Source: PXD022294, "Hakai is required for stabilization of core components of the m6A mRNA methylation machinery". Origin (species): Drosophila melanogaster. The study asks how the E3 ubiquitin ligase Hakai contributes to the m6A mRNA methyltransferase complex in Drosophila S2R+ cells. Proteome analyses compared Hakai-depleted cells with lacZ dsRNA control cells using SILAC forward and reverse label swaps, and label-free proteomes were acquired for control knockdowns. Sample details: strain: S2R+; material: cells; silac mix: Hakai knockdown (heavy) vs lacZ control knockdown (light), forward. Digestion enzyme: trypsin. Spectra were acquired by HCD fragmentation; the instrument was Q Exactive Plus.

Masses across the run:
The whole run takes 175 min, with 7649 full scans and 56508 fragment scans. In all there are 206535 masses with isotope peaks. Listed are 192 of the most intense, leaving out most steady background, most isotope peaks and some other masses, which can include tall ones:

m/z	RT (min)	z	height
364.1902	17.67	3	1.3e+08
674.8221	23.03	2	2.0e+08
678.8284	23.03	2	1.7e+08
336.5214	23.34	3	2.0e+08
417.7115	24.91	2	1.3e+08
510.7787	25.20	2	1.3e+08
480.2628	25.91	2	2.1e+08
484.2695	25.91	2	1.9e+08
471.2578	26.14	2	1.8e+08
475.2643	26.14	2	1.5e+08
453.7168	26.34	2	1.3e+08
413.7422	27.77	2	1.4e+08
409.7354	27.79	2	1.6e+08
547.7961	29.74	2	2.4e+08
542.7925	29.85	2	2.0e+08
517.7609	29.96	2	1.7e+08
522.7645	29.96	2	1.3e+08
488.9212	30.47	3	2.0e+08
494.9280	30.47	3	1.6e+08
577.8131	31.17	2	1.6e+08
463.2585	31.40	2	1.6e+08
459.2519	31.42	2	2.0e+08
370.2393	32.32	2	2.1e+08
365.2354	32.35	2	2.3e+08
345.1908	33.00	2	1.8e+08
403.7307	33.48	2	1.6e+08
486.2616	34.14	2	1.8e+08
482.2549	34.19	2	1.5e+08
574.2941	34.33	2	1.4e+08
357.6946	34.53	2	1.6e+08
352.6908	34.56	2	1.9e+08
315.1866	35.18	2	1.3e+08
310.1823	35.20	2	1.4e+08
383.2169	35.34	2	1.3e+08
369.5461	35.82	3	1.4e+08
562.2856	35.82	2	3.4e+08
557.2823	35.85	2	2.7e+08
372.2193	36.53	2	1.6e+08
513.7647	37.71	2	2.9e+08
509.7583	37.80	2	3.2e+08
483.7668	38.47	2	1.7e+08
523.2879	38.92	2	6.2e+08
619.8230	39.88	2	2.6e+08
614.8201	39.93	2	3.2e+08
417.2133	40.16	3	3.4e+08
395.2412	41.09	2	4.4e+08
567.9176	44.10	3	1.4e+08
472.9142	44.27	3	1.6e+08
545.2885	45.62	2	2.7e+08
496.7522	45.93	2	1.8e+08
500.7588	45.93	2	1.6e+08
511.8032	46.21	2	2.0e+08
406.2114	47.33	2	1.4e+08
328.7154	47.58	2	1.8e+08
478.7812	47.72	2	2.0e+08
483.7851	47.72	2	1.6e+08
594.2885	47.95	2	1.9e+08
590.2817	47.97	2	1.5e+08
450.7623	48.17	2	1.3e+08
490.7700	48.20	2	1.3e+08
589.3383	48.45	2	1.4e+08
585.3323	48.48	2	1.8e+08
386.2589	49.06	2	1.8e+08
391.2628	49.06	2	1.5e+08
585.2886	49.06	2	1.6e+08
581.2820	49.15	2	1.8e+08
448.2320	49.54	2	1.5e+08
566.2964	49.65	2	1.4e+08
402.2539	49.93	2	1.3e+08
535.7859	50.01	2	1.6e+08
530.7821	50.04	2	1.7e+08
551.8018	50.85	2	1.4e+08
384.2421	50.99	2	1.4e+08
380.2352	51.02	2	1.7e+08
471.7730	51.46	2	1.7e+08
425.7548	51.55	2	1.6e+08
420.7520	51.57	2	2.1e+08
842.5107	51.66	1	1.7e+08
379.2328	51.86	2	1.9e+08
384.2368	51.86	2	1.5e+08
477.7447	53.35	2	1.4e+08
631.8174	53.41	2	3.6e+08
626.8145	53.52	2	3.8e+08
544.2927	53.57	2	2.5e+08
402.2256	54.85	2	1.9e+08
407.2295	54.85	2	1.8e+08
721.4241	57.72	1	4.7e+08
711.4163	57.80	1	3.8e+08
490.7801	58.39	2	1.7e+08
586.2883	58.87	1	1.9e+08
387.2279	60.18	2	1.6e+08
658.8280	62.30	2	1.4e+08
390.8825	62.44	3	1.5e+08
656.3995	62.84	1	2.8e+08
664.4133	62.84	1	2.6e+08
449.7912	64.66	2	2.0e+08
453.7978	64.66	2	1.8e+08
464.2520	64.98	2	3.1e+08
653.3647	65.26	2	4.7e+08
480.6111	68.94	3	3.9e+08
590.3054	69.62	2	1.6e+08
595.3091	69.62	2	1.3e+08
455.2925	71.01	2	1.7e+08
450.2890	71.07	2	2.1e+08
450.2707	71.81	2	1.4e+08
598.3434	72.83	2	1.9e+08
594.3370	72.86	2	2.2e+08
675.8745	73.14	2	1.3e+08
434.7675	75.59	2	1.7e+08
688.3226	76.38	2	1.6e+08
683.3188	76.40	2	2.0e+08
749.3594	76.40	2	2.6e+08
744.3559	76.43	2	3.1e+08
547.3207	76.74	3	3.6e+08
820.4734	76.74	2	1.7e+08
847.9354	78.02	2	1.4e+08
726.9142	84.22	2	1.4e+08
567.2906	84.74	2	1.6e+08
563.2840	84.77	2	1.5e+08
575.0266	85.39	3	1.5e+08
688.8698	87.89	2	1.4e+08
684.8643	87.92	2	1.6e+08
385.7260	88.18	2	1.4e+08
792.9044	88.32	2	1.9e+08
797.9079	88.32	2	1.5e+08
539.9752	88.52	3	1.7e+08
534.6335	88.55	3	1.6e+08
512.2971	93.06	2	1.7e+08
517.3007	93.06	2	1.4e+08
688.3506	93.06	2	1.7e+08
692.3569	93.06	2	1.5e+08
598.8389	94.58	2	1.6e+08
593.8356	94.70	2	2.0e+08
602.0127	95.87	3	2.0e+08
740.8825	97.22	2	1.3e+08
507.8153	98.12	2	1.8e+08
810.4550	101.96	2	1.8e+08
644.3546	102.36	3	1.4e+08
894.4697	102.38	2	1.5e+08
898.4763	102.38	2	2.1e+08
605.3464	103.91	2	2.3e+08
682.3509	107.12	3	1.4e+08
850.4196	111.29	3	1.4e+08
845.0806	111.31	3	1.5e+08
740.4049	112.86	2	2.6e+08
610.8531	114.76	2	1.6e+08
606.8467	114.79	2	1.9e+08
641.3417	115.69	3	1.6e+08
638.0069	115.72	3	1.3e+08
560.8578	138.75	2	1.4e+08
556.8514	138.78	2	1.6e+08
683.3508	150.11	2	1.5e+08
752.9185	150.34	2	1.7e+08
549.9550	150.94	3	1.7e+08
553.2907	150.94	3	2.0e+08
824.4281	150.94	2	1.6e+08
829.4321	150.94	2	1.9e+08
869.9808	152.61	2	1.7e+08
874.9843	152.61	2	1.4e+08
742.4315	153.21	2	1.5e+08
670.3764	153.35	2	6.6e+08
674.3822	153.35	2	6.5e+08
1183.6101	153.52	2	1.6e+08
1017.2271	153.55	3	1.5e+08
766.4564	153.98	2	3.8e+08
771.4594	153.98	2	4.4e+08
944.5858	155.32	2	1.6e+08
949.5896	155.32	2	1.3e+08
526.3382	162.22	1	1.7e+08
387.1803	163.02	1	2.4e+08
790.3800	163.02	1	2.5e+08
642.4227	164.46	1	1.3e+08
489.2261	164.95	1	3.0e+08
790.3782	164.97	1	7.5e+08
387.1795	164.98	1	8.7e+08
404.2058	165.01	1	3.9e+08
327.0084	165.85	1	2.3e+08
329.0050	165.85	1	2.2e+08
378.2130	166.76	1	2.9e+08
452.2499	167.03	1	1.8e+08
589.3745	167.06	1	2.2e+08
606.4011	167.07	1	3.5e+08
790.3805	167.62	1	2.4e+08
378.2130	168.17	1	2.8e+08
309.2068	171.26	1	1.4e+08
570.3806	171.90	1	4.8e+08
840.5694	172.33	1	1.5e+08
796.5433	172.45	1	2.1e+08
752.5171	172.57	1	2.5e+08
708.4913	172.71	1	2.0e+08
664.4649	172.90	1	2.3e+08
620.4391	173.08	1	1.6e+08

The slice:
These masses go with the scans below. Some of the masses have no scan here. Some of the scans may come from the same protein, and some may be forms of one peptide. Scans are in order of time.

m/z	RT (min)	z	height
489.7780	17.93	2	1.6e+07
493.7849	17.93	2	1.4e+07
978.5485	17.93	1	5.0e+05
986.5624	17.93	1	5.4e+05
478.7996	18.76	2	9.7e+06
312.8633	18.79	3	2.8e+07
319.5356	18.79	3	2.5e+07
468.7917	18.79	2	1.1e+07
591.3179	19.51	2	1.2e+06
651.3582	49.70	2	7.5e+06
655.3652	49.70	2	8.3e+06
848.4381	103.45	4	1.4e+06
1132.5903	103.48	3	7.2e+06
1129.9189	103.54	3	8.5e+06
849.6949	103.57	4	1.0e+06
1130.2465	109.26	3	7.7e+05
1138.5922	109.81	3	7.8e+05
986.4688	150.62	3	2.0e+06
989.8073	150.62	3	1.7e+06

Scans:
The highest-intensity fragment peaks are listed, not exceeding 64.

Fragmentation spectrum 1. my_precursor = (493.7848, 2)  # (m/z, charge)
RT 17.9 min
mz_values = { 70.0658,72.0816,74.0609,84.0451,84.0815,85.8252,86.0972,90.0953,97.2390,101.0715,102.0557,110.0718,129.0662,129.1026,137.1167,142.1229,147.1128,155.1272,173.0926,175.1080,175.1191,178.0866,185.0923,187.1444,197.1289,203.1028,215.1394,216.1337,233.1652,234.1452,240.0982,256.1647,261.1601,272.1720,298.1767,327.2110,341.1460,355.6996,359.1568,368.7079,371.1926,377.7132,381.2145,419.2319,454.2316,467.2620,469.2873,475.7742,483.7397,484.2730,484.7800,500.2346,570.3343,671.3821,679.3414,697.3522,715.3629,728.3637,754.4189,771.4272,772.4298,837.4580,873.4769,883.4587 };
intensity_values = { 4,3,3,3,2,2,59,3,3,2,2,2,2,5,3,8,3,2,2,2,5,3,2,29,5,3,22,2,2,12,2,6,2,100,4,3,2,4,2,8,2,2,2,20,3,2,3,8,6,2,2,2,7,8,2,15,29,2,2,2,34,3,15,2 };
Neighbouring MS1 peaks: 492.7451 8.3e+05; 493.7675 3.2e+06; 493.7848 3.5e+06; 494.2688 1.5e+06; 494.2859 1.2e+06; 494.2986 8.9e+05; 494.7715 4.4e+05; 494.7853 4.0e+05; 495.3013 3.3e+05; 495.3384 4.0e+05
Best candidate: ITTTTAAATK[Label:13C(6)15N(2)] - 99%
Protein: Phosphotransferase (Hex-A, Q9W330)
Ion assignments:
mz,ion
74.0609,immonium T
86.0972,immonium L/I
137.1167,y1-18
155.1272,y1
187.1444,a2
197.1289,b2-18
215.1394,b2
298.1767,b3-18
327.2110,y3
377.7132,y8-18^2+
469.2873,y5
484.7800,precursor-18^2+
570.3343,y6
671.3821,y7
754.4189,y8-18
772.4298,y8
873.4769,y9

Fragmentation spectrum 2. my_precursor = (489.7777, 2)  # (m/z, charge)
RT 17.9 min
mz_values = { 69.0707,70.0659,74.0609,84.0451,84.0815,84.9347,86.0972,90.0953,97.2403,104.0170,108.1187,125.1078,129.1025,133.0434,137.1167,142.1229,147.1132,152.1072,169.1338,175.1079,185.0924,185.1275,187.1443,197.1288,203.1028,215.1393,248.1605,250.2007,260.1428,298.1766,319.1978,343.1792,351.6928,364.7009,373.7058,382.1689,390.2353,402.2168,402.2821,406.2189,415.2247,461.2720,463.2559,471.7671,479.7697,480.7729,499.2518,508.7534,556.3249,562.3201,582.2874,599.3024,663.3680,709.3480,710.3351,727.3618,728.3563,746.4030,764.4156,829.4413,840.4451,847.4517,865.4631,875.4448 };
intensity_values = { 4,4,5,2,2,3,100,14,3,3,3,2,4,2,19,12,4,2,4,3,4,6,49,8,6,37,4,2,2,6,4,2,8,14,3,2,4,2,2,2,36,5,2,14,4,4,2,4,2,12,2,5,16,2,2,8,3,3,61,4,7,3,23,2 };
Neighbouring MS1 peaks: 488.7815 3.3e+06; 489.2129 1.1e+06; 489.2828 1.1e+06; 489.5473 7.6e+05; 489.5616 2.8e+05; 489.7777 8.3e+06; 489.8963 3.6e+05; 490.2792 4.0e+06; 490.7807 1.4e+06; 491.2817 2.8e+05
Against scan 1, this peptide measures about 8.01 Da lighter. The peaks in common include that scan's b2. Shifted by that mass: scan 1's y1 to 147.1132, y3 to 319.1978, y5 to 461.2720, y6 to 562.3201, y7 to 663.3680.
Best candidate: ITTTTAAATK - 99%
Protein: Phosphotransferase (Hex-A, Q9W330)
Ion assignments:
mz,ion
74.0609,immonium T
84.0815,immonium K-17
86.0972,immonium L/I
129.1025,y1-18
147.1132,y1
175.1079,int. TT-28
185.0924,int. TT-18
187.1443,a2
197.1288,b2-18
203.1028,int. TT
215.1393,b2
248.1605,y2
298.1766,b3-18
319.1978,y3
373.7058,y8-18^2+
390.2353,y4
461.2720,y5
480.7729,precursor-18^2+
562.3201,y6
663.3680,y7
746.4030,y8-18
764.4156,y8
847.4517,y9-18
865.4631,y9

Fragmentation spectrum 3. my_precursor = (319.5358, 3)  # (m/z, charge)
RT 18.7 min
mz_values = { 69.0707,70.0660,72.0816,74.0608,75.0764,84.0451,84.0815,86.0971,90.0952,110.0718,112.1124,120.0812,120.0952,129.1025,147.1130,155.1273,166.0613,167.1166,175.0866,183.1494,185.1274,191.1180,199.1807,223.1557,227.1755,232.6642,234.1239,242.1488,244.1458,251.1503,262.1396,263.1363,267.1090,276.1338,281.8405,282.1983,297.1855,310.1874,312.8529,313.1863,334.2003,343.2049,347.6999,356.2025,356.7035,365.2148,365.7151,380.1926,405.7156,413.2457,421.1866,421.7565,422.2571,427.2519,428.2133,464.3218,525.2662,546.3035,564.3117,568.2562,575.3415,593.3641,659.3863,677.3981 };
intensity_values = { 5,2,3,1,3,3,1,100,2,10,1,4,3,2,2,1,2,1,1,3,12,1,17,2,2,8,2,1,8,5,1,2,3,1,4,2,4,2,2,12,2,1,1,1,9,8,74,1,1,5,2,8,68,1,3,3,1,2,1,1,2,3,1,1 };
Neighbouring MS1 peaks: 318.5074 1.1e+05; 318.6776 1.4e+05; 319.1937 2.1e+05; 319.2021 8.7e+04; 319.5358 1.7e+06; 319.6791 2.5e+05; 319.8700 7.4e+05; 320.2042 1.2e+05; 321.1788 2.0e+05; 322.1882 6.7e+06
Best candidate: ILHELR[Label:13C(6)15N(4)]R[Label:13C(6)15N(4)] - 95%
Protein: Phosphotransferase (Hex-A, Q9W330)
Ion assignments:
mz,ion
84.0451,immonium E-18
86.0971,immonium L/I
110.0718,immonium H
167.1166,y1-18
185.1274,y1
199.1807,a2
223.1557,int. LH-28
227.1755,b2
232.6642,y3^2+
244.1458,y5^3+
251.1503,int. LH
267.1090,int. HE
281.8405,y6^3+
297.1855,y4^2+
365.7151,y5^2+
380.1926,int. LHE
422.2571,y6^2+
464.3218,y3
546.3035,int. HELR[Label:13C(6)15N(4)]
593.3641,y4

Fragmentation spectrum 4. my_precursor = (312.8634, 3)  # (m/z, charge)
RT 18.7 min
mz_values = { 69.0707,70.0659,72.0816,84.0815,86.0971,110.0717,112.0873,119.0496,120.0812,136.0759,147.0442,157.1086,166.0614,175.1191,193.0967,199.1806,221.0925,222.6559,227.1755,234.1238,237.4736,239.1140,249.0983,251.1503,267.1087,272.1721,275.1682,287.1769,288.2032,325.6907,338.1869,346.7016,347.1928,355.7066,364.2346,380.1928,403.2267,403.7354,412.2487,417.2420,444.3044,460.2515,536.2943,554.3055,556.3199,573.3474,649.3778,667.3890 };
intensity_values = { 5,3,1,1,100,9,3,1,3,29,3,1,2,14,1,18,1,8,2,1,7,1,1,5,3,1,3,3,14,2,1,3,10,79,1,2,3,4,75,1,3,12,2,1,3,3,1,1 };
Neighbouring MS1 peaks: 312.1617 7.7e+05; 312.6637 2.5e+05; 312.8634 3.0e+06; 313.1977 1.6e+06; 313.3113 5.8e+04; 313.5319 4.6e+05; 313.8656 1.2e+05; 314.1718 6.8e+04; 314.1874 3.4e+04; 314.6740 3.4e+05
Relative to scan 3, this peptide measures about 20.02 Da lighter. Shared peaks include that scan's b2. Moved by the same mass, divided by the ion's charge: scan 3's y3 to 444.3044, y3^2+ to 222.6559, y4 to 573.3474, y4^2+ to 287.1769, y5^2+ to 355.7066.
Best candidate: ILHELRR - 98%
Protein: Phosphotransferase (Hex-A, Q9W330)
Ion assignments:
mz,ion
86.0971,immonium L/I
110.0717,immonium H
112.0873,immonium R-17
157.1086,y1-18
175.1191,y1
199.1806,a2
222.6559,y3^2+
227.1755,b2
237.4736,y5^3+
239.1140,int. HE-28
249.0983,int. HE-18
251.1503,int. LH
267.1087,int. HE
275.1682,y6^3+
287.1769,y4^2+
346.7016,y5-18^2+
347.1928,y5-17^2+
355.7066,y5^2+
364.2346,b3
380.1928,int. LHE
403.7354,y6-17^2+
412.2487,y6^2+
444.3044,y3
536.2943,int. HELR
556.3199,y4-17
573.3474,y4

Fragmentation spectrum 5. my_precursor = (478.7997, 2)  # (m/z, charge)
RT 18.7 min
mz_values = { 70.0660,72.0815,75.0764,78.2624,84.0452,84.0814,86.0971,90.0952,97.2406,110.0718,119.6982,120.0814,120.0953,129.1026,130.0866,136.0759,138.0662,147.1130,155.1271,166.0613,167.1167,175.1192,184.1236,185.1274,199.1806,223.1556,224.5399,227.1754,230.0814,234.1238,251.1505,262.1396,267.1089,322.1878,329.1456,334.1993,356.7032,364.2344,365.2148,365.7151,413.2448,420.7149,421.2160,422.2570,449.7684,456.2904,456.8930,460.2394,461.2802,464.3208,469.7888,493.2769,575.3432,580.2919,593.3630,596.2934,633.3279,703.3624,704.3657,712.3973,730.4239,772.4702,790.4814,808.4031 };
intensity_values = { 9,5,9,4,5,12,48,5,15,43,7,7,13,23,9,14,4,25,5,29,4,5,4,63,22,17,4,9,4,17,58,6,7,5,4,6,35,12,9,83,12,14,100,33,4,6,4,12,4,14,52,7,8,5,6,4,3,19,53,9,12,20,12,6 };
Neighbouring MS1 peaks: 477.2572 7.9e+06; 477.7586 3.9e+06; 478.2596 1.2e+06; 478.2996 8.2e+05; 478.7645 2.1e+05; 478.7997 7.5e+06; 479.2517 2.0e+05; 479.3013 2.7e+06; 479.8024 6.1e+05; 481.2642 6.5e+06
Same neutral mass as scan 3, in a different charge state and at about the same time. Recurring here: that scan's b2, y1, y3, y4, y5^2+ and y6^2+.
Best candidate: ILHELR[Label:13C(6)15N(4)]R[Label:13C(6)15N(4)] - 98%
Protein: Phosphotransferase (Hex-A, Q9W330)
Ion assignments:
mz,ion
84.0452,immonium E-18
86.0971,immonium L/I
110.0718,immonium H
167.1167,y1-18
185.1274,y1
199.1806,a2
223.1556,int. LH-28
227.1754,b2
251.1505,int. LH
267.1089,int. HE
364.2344,b3
365.7151,y5^2+
422.2570,y6^2+
464.3208,y3
469.7888,precursor-18^2+
493.2769,b4
593.3630,y4
730.4239,y5
772.4702,b6

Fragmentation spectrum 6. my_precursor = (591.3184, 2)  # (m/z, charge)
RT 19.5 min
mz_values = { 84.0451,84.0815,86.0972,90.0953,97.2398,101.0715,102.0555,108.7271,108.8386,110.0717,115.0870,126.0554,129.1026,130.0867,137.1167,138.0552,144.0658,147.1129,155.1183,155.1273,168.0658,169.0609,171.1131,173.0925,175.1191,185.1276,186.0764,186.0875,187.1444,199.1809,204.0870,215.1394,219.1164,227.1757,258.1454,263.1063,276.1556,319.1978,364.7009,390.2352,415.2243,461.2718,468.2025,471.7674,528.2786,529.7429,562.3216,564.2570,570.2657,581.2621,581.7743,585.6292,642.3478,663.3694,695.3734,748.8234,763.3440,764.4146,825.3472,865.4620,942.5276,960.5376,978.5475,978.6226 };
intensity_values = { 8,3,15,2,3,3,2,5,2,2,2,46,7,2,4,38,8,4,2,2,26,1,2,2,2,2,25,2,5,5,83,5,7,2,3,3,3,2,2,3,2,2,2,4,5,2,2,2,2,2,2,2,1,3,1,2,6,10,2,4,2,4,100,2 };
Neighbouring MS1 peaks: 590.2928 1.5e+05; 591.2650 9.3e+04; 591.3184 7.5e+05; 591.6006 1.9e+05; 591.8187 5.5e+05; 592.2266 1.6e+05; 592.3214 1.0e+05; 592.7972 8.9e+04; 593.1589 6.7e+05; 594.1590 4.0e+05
Best candidate: ITTTTAAATK and O-linked sugar of composition HexNAc1 (+203.079 Da), position not fixed by the fragments - 90%
Protein: Phosphotransferase (Hex-A, Q9W330)
Ion assignments:
mz,ion
84.0815,immonium K-17
86.0972,immonium L/I
129.1026,y1-18
130.0867,y1-17
138.0552,HexNAc fragment oxonium
144.0658,HexNAc fragment oxonium
147.1129,y1
168.0658,HexNAc-2H2O oxonium
173.0925,int. TA
186.0764,HexNAc-H2O oxonium
187.1444,a2
204.0870,HexNAc oxonium
215.1394,b2
319.1978,y3
390.2352,y4
461.2718,y5
562.3216,y6
642.3478,b7-18
663.3694,y7
764.4146,y8
865.4620,y9
978.5475,Y0

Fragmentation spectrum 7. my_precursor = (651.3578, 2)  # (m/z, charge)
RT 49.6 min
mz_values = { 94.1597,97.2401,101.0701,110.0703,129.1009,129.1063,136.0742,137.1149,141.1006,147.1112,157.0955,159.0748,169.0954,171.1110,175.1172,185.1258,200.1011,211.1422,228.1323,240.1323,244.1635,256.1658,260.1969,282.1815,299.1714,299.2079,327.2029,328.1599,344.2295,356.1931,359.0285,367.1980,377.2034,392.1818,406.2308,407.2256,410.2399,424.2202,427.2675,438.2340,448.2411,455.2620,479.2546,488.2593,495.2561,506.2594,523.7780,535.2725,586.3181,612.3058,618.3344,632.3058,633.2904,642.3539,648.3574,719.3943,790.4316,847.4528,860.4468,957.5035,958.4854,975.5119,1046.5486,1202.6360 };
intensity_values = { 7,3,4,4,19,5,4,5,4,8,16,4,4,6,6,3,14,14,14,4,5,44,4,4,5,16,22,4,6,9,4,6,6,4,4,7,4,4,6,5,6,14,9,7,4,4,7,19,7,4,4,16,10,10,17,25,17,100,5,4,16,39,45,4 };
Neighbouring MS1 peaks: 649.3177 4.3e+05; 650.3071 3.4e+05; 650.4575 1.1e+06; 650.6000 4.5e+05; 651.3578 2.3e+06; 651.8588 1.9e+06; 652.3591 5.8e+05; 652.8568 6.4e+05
Best candidate: VGVAQGAALSATEK - 99%
Protein: Phosphotransferase (Hex-A, Q9W330)
Ion assignments:
mz,ion
101.0701,immonium Q
129.1009,a2
147.1112,y1
157.0955,b2
159.0748,int. SA
171.1110,int. VA
200.1011,int. AQ
228.1323,int. GVA
256.1658,b3
299.1714,int. VAQ
299.2079,a4
327.2029,b4
328.1599,int. AQGA
356.1931,int. GVAQ
377.2034,y3
427.2675,a5
438.2340,b5-17
448.2411,y4
455.2620,b5
479.2546,y10-18^2+
488.2593,y10^2+
495.2561,b6-17
523.7780,y11^2+
535.2725,y5
642.3539,precursor-18^2+
648.3574,y6
719.3943,y7
790.4316,y8
847.4528,y9
957.5035,y10-18
958.4854,y10-17
975.5119,y10
1046.5486,y11
1202.6360,y13

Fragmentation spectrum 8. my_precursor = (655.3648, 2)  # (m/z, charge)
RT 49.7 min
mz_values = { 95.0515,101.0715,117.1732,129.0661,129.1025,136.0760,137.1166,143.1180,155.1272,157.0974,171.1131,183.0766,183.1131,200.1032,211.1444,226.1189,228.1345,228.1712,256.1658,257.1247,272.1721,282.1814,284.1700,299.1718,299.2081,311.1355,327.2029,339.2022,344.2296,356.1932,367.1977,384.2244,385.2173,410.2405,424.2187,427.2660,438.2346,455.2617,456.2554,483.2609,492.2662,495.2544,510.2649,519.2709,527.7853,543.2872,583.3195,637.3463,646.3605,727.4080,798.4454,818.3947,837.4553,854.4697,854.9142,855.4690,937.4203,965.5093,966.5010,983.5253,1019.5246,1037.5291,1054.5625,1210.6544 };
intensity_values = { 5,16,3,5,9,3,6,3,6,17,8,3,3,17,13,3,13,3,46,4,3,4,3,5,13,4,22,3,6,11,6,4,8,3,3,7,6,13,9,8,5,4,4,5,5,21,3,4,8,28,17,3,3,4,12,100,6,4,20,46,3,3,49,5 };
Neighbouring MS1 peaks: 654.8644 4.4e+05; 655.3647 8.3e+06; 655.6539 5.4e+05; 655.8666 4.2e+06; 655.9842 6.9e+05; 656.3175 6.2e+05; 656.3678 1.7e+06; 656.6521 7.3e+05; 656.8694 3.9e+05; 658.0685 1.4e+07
Against scan 7, this peptide measures about 8.01 Da heavier. Shared peaks include scan 7's b2, b3, b4 and b5. Shifted by that mass: scan 7's y1 to 155.1272, y3 to 385.2173, y4 to 456.2554, y5 to 543.2872, y7 to 727.4080.
Best candidate: VGVAQGAALSATEK[Label:13C(6)15N(2)] - 99%
Protein: Phosphotransferase (Hex-A, Q9W330)
Ion assignments:
mz,ion
101.0715,immonium Q
129.0661,int. GA
129.1025,a2
137.1166,y1-18
143.1180,int. VA-28
155.1272,y1
157.0974,b2
171.1131,int. VA
200.1032,int. AQ
228.1345,int. GVA
228.1712,a3
256.1658,b3
257.1247,int. AQG
284.1700,y2
299.1718,int. VAQ
299.2081,a4
327.2029,b4
356.1932,int. GVAQ
385.2173,y3
427.2660,a5
438.2346,b5-17
455.2617,b5
456.2554,y4
483.2609,y10-18^2+
492.2662,y10^2+
495.2544,b6-17
519.2709,y11-17^2+
527.7853,y11^2+
543.2872,y5
583.3195,b7
646.3605,precursor-18^2+
727.4080,y7
798.4454,y8
837.4553,b10-17
854.4697,b10
855.4690,y9
965.5093,y10-18
966.5010,y10-17
983.5253,y10
1037.5291,y11-17
1054.5625,y11
1210.6544,y13

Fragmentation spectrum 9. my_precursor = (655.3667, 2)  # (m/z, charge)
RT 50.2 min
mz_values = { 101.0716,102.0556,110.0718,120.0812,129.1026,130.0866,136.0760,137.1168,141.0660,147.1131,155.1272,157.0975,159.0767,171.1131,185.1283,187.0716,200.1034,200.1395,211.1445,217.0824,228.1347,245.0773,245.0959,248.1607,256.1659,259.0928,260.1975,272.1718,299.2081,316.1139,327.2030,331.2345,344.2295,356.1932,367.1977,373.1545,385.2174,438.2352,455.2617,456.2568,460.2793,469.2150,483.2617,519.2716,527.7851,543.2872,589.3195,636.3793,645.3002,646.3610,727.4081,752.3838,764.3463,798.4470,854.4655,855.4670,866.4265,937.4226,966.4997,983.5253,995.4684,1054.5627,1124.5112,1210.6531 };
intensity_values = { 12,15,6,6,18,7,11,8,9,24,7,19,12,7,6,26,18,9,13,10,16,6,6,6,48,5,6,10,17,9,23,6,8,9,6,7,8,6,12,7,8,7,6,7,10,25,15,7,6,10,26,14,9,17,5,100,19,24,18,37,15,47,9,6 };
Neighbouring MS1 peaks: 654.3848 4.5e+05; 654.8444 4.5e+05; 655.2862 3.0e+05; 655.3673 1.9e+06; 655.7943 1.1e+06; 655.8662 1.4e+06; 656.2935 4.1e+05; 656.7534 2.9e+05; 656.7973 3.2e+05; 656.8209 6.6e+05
The same precursor as scan 8 and at about the same time. Recurring here: that scan's y5, y7, y8, y9, y10, y11, y11^2+ and y13.
Best candidate: VGVAQGAALSATEK[Label:13C(6)15N(2)] - 99%
Protein: Phosphotransferase (Hex-A, Q9W330)
Ion assignments:
mz,ion
101.0716,immonium Q
102.0556,immonium E
129.1026,a2
137.1168,y1-18
141.0660,int. SA-18
155.1272,y1
157.0975,b2
159.0767,int. SA
171.1131,int. VA
185.1283,int. AL
200.1034,int. AQ
228.1347,int. GVA
256.1659,b3
299.2081,a4
327.2030,b4
356.1932,int. GVAQ
385.2174,y3
438.2352,b5-17
455.2617,b5
456.2568,y4
483.2617,y10-18^2+
519.2716,y11-17^2+
527.7851,y11^2+
543.2872,y5
646.3610,precursor-18^2+
727.4081,y7
798.4470,y8
855.4670,y9
966.4997,y10-17
983.5253,y10
1054.5627,y11
1210.6531,y13

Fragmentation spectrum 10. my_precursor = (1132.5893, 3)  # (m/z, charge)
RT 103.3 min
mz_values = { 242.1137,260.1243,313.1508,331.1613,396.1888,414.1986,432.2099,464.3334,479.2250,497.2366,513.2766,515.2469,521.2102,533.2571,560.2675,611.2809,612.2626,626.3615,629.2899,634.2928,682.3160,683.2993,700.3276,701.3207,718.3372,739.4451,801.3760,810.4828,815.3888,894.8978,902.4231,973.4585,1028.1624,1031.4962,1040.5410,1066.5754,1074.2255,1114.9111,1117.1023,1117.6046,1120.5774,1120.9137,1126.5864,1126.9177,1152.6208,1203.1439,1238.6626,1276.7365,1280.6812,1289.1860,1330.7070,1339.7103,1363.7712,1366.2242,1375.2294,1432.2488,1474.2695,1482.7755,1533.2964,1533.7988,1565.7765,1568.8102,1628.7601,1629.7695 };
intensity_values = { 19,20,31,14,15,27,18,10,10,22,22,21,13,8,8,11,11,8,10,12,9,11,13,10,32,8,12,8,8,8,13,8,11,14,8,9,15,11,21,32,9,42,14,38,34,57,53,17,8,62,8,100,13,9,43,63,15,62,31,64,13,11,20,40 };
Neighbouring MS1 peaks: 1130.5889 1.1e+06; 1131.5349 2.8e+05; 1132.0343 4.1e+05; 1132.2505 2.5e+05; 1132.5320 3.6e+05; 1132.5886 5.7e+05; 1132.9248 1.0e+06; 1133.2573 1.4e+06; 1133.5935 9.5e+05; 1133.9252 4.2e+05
Best candidate: SATATTNATTATATTTNLTTHSPQQIALLSAAEK[Label:13C(6)15N(2)] - 99%
Protein: Phosphotransferase (Hex-A, Q9W330)
Ion assignments:
mz,ion
242.1137,b3-18
260.1243,b3
313.1508,b4-18
331.1613,b4
414.1986,b5-18
432.2099,b5
513.2766,y5
515.2469,b6-18
533.2571,b6
626.3615,y6
629.2899,b7-18
700.3276,b8-18
718.3372,b8
739.4451,y7
801.3760,b9-18
810.4828,y8
902.4231,b10-18
973.4585,b11-18
1066.5754,y20^2+
1117.1023,y21^2+
1117.6046,y21^2+ iso1
1126.5864,precursor-18^3+
1126.9177,precursor-17^3+
1152.6208,y22^2+
1203.1439,y23^2+
1238.6626,y24^2+
1276.7365,y12
1280.6812,y25-17^2+
1289.1860,y25^2+
1330.7070,y26-18^2+
1339.7103,y26^2+
1363.7712,y13
1366.2242,y27-18^2+
1375.2294,y27^2+
1432.2488,y28^2+
1474.2695,y29-17^2+
1482.7755,y29^2+
1533.2964,y30^2+
1533.7988,y30^2+ iso1
1568.8102,y31^2+

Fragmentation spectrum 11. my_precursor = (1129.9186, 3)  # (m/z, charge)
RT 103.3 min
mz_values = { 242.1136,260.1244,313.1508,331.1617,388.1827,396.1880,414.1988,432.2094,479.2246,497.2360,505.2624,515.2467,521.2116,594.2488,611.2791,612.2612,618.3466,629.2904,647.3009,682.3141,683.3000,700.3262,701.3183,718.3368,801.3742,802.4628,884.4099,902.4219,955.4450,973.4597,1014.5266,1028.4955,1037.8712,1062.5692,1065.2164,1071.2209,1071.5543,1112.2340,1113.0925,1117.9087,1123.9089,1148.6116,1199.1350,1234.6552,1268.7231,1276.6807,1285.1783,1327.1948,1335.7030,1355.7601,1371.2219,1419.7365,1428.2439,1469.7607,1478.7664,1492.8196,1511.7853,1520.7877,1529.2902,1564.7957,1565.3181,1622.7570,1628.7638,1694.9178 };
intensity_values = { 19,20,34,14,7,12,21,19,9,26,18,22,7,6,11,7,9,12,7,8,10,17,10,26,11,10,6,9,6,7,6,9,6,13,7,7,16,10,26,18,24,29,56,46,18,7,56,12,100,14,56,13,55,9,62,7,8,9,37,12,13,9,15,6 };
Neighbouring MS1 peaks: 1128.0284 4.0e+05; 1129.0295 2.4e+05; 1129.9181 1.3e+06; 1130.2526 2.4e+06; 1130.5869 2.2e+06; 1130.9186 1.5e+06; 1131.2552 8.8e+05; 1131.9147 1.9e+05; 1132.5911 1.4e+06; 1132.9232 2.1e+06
Compared with scan 10, the neutral mass is about 8.01 Da lighter. Recurring here: that scan's b3, b4, b5 and b8. Moved by the same mass: scan 10's y5 to 505.2624, y6 to 618.3466, y8 to 802.4628, y12 to 1268.7231, y13 to 1355.7601.
Best candidate: SATATTNATTATATTTNLTTHSPQQIALLSAAEK - 99%
Protein: Phosphotransferase (Hex-A, Q9W330)
Ion assignments:
mz,ion
242.1136,b3-18
260.1244,b3
313.1508,b4-18
331.1617,b4
388.1827,int. ATTN
414.1988,b5-18
432.2094,b5
505.2624,y5
515.2467,b6-18
618.3466,y6
629.2904,b7-18
647.3009,b7
700.3262,b8-18
718.3368,b8
801.3742,b9-18
802.4628,y8
902.4219,b10-18
973.4597,b11-18
1062.5692,y20^2+
1113.0925,y21^2+
1123.9089,precursor-18^3+
1148.6116,y22^2+
1199.1350,y23^2+
1234.6552,y24^2+
1268.7231,y12
1285.1783,y25^2+
1327.1948,y26-17^2+
1335.7030,y26^2+
1355.7601,y13
1371.2219,y27^2+
1419.7365,y28-17^2+
1428.2439,y28^2+
1469.7607,y29-18^2+
1478.7664,y29^2+
1492.8196,y14
1520.7877,y30-17^2+
1529.2902,y30^2+
1564.7957,y31^2+
1694.9178,y16

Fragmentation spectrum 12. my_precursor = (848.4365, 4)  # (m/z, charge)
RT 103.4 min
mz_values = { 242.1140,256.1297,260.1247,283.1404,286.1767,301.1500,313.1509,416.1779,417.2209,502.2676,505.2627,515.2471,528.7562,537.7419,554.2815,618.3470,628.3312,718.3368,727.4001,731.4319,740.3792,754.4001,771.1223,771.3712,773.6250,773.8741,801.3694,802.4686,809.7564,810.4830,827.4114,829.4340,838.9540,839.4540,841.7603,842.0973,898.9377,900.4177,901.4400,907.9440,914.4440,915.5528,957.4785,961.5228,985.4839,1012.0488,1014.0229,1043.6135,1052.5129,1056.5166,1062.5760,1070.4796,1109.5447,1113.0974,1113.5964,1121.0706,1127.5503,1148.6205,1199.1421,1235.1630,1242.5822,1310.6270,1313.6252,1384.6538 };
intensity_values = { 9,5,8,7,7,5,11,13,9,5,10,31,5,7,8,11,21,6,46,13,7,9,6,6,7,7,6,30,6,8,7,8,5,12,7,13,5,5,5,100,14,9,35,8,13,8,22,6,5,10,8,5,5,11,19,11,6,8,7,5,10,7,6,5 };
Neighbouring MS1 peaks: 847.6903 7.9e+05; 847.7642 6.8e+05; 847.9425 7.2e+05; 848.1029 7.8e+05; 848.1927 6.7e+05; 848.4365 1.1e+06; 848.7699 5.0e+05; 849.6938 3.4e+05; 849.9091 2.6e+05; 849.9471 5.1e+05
Best candidate: SATATTNATTATATTTNLTTHSPQQIALLSAAEK with an M+3 precursor - 55% or SATATTN[Deamidated]ATTATATTTNLTTHSPQQIALLSAAEK with an M+2 precursor - 30%
Protein: Phosphotransferase (Hex-A, Q9W330)
Ion assignments (first sequence):
mz,ion
242.1140,b3-18
260.1247,b3
313.1509,b4-18
505.2627,y5
515.2471,b6-18
618.3470,y6
718.3368,b8
731.4319,y7
801.3694,b9-18
802.4686,y8
838.9540,y16-18^2+
839.4540,y16-17^2+
915.5528,y9
961.5228,y18^2+
1012.0488,y19^2+
1043.6135,y10
1062.5760,y20^2+
1113.0974,y21^2+
1113.5964,y21^2+ iso1
1148.6205,y22^2+
1199.1421,y23^2+

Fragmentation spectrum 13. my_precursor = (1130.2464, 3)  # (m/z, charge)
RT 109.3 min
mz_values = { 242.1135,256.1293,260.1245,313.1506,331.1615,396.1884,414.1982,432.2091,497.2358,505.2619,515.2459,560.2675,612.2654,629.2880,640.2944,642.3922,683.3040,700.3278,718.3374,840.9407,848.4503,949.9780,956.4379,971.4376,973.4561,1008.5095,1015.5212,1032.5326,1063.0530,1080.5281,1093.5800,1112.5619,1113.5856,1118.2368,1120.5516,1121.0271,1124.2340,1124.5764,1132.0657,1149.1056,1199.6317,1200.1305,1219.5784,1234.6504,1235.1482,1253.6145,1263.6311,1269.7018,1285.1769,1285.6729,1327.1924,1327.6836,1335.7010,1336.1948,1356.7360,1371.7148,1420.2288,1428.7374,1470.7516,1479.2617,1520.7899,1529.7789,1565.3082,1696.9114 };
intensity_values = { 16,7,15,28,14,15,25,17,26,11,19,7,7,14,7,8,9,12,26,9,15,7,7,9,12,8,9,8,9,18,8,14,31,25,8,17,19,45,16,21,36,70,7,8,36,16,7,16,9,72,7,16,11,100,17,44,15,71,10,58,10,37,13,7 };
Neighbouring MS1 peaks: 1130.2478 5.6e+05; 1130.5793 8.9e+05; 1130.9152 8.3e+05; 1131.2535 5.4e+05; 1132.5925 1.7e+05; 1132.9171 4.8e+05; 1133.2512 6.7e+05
Best candidate: SATATTNATTATATTTNLTTHSPQQ[Deamidated]IALLSAAEK - 45% or SATATTNATTATATTTNLTTHSPQ[Deamidated]QIALLSAAEK - 40%
Protein: Phosphotransferase (Hex-A, Q9W330)
Ion assignments (first sequence):
mz,ion
242.1135,b3-18
260.1245,b3
313.1506,b4-18
331.1615,b4
414.1982,b5-18
432.2091,b5
505.2619,y5
515.2459,b6-18
629.2880,b7-18
700.3278,b8-18
718.3374,b8
848.4503,y16^2+
973.4561,b11-18
1063.0530,y20^2+
1113.5856,y21^2+
1124.2340,precursor-18^3+
1124.5764,precursor-17^3+
1149.1056,y22^2+
1199.6317,y23^2+
1200.1305,y23^2+ iso1
1235.1482,y24^2+
1269.7018,y12
1285.6729,y25^2+
1327.1924,y26-18^2+
1327.6836,y26-17^2+
1336.1948,y26^2+
1356.7360,y13
1371.7148,y27^2+
1420.2288,y28-17^2+
1428.7374,y28^2+
1470.7516,y29-17^2+
1479.2617,y29^2+
1520.7899,y30-18^2+
1529.7789,y30^2+
1565.3082,y31^2+

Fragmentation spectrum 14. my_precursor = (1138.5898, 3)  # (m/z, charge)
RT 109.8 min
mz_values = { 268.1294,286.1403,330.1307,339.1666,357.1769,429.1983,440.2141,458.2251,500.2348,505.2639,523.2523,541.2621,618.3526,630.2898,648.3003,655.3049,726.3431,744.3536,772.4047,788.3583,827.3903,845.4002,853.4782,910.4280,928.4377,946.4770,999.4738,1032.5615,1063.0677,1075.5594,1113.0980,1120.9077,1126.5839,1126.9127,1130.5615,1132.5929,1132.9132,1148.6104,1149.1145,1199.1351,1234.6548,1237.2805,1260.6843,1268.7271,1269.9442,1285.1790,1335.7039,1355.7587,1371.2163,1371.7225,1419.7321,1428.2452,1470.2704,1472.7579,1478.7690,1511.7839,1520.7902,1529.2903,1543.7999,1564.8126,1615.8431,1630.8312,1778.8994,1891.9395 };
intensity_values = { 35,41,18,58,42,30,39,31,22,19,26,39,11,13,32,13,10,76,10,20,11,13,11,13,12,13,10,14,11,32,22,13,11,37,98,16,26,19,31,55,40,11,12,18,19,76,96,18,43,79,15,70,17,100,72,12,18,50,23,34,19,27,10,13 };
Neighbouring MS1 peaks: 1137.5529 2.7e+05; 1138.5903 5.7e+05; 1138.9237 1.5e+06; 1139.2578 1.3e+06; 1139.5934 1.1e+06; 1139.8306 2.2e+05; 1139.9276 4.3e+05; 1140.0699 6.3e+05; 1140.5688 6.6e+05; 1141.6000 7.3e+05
Best candidate: [Delta:H(2)C(2)]-SATATTNATTATATTTNLTTHSPQQIALLSAAEK - 35%
Protein: Phosphotransferase (Hex-A, Q9W330), if the peptide is right
Ion assignments:
mz,ion
268.1294,b3-18
286.1403,b3
339.1666,b4-18
357.1769,b4
440.2141,b5-18
458.2251,b5
505.2639,y5
541.2621,b6-18
618.3526,y6
655.3049,b7-18
726.3431,b8-18
744.3536,b8
827.3903,b9-18
845.4002,b9
928.4377,b10-18
999.4738,b11-18
1113.0980,y21^2+
1132.5929,precursor-18^3+
1132.9132,precursor-17^3+
1148.6104,y22^2+
1149.1145,y22^2+ iso1
1199.1351,y23^2+
1234.6548,y24^2+
1268.7271,y12
1285.1790,y25^2+
1335.7039,y26^2+
1355.7587,y13
1371.2163,y27^2+
1371.7225,y27^2+ iso1
1419.7321,y28-17^2+
1428.2452,y28^2+
1478.7690,y29^2+
1520.7902,y30-17^2+
1529.2903,y30^2+
1564.8126,y31^2+

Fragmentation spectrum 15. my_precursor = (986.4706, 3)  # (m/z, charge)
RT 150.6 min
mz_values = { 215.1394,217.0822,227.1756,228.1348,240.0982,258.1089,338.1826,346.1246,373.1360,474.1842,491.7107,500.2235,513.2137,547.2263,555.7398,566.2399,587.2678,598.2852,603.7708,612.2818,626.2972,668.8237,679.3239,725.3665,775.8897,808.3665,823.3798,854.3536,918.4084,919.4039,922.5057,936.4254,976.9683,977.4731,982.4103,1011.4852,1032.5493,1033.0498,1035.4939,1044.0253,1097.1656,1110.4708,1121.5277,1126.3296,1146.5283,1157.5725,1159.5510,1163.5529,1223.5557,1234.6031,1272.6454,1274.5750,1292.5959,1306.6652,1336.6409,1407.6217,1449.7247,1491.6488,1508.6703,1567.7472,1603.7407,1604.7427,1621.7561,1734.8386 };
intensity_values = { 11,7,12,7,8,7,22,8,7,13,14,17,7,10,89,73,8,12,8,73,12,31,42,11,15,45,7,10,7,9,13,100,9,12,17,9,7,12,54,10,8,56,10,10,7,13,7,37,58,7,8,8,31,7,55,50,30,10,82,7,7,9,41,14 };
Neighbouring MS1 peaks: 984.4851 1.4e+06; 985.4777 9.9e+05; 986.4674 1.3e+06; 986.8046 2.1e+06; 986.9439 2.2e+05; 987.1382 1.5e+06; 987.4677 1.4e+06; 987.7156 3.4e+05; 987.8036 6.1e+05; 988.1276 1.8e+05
Best candidate: M[Oxidation]VHELC[Nethylmaleimide]QQLLLTDEQVQELC[Nethylmaleimide]YR - 99%
Protein: Phosphotransferase (Hex-A, Q9W330)
Ion assignments:
mz,ion
215.1394,int. LT
217.0822,int. TD
227.1756,int. LL
228.1348,int. QV
240.0982,int. EQ-18
258.1089,int. EQ
338.1826,y2
346.1246,int. TDE
373.1360,int. DEQ
474.1842,int. TDEQ
491.7107,b7^2+
513.2137,b4
547.2263,b8-17^2+
555.7398,b8^2+
566.2399,y3
603.7708,b9-17^2+
612.2818,b9^2+
626.2972,b5
668.8237,b10^2+
679.3239,y4
725.3665,b11^2+
775.8897,b12^2+
808.3665,y5
854.3536,b6
918.4084,y6-18
919.4039,y6-17
936.4254,y6
982.4103,b7
1011.4852,b16^2+
1035.4939,y7
1110.4708,b8
1146.5283,y8-17
1159.5510,b9-64
1163.5529,y8
1223.5557,b9
1272.6454,b10-64
1274.5750,y9-18
1292.5959,y9
1336.6409,b10
1407.6217,y10
1449.7247,b11
1491.6488,y11-17
1508.6703,y11
1603.7407,y12-18
1604.7427,y12-18 iso1
1621.7561,y12
1734.8386,y13

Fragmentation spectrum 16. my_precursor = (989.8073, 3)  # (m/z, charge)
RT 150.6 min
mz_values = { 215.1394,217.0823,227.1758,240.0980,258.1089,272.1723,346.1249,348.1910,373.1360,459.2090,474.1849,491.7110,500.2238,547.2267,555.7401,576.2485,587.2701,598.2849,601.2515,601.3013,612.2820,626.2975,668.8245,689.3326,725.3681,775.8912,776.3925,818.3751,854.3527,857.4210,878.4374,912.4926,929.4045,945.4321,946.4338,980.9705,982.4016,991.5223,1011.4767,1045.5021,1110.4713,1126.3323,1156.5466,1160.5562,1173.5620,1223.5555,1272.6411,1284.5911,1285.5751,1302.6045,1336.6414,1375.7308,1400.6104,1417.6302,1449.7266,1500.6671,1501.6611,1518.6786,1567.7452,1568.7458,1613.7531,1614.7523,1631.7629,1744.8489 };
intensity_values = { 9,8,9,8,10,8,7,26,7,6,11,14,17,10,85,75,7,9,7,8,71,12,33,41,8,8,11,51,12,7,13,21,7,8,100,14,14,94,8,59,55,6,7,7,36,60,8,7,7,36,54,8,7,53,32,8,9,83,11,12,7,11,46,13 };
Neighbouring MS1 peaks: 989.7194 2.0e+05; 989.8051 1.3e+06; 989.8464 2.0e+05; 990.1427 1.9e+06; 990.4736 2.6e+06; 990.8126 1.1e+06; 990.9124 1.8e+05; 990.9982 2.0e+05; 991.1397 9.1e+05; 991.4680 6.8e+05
Relative to scan 15, the neutral mass is about 10.01 Da heavier. The peaks in common include that scan's b8^2+, b9, b9^2+, b10, b10^2+, b11, b11^2+ and b12^2+. Shifted by that mass: that scan's y2 to 348.1910, y3 to 576.2485, y4 to 689.3326, y5 to 818.3751, y6 to 946.4338.
Best candidate: M[Oxidation]VHELC[Nethylmaleimide]QQLLLTDEQVQELC[Nethylmaleimide]YR[Label:13C(6)15N(4)] - 95%
Protein: Phosphotransferase (Hex-A, Q9W330)
Ion assignments:
mz,ion
215.1394,int. LT
217.0823,int. TD
227.1758,int. LL
240.0980,int. EQ-18
258.1089,int. EQ
346.1249,int. TDE
348.1910,y2
373.1360,int. DEQ
459.2090,int. LTDE
474.1849,int. TDEQ
491.7110,b7^2+
547.2267,b8-17^2+
555.7401,b8^2+
576.2485,y3
612.2820,b9^2+
626.2975,b5
668.8245,b10^2+
689.3326,y4
725.3681,b11^2+
775.8912,b12^2+
776.3925,b12^2+ iso1
818.3751,y5
854.3527,b6
929.4045,y6-17
946.4338,y6
1045.5021,y7
1110.4713,b8
1173.5620,y8
1223.5555,b9
1272.6411,b10-64
1284.5911,y9-18
1285.5751,y9-17
1302.6045,y9
1336.6414,b10
1400.6104,y10-17
1417.6302,y10
1449.7266,b11
1500.6671,y11-18
1501.6611,y11-17
1518.6786,y11
1613.7531,y12-18
1614.7523,y12-18 iso1
1631.7629,y12
1744.8489,y13

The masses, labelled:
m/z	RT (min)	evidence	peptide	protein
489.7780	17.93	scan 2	ITTTTAAATK	Hex-A
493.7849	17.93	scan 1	ITTTTAAATK[Label:13C(6)15N(2)]	Hex-A
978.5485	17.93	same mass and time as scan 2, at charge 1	ITTTTAAATK	Hex-A
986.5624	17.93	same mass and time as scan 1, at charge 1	ITTTTAAATK[Label:13C(6)15N(2)]	Hex-A
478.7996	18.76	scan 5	ILHELR[Label:13C(6)15N(4)]R[Label:13C(6)15N(4)]	Hex-A
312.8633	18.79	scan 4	ILHELRR	Hex-A
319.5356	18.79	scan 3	ILHELR[Label:13C(6)15N(4)]R[Label:13C(6)15N(4)]	Hex-A
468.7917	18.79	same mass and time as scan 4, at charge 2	ILHELRR	Hex-A
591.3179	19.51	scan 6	ITTTTAAATK and O-linked sugar of composition HexNAc1 (+203.079 Da), position not fixed by the fragments	Hex-A
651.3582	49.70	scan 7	VGVAQGAALSATEK	Hex-A
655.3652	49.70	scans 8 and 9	VGVAQGAALSATEK[Label:13C(6)15N(2)]	Hex-A
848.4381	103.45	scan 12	SATATTNATTATATTTNLTTHSPQQIALLSAAEK with an M+3 precursor (uncertain)	Hex-A
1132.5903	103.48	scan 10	SATATTNATTATATTTNLTTHSPQQIALLSAAEK[Label:13C(6)15N(2)]	Hex-A
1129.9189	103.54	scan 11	SATATTNATTATATTTNLTTHSPQQIALLSAAEK	Hex-A
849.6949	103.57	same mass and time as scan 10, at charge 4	SATATTNATTATATTTNLTTHSPQQIALLSAAEK[Label:13C(6)15N(2)]	Hex-A
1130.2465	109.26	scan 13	SATATTNATTATATTTNLTTHSPQQ[Deamidated]IALLSAAEK (site uncertain)	Hex-A
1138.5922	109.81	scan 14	[Delta:H(2)C(2)]-SATATTNATTATATTTNLTTHSPQQIALLSAAEK (only a guess)	Hex-A, if the peptide is right
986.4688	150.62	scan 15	M[Oxidation]VHELC[Nethylmaleimide]QQLLLTDEQVQELC[Nethylmaleimide]YR	Hex-A
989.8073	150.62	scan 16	M[Oxidation]VHELC[Nethylmaleimide]QQLLLTDEQVQELC[Nethylmaleimide]YR[Label:13C(6)15N(4)]	Hex-A

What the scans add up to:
- Scans 1, 2, 3, 4, 5, 6, 7, 8, 9, 10, 11, 12, 13, 15 and 16: 5 peptides of Phosphotransferase (Hex-A, Q9W330). These scans cover residues 34-91 and 94-122 of its 541 residues. Scan 14 may belong here too.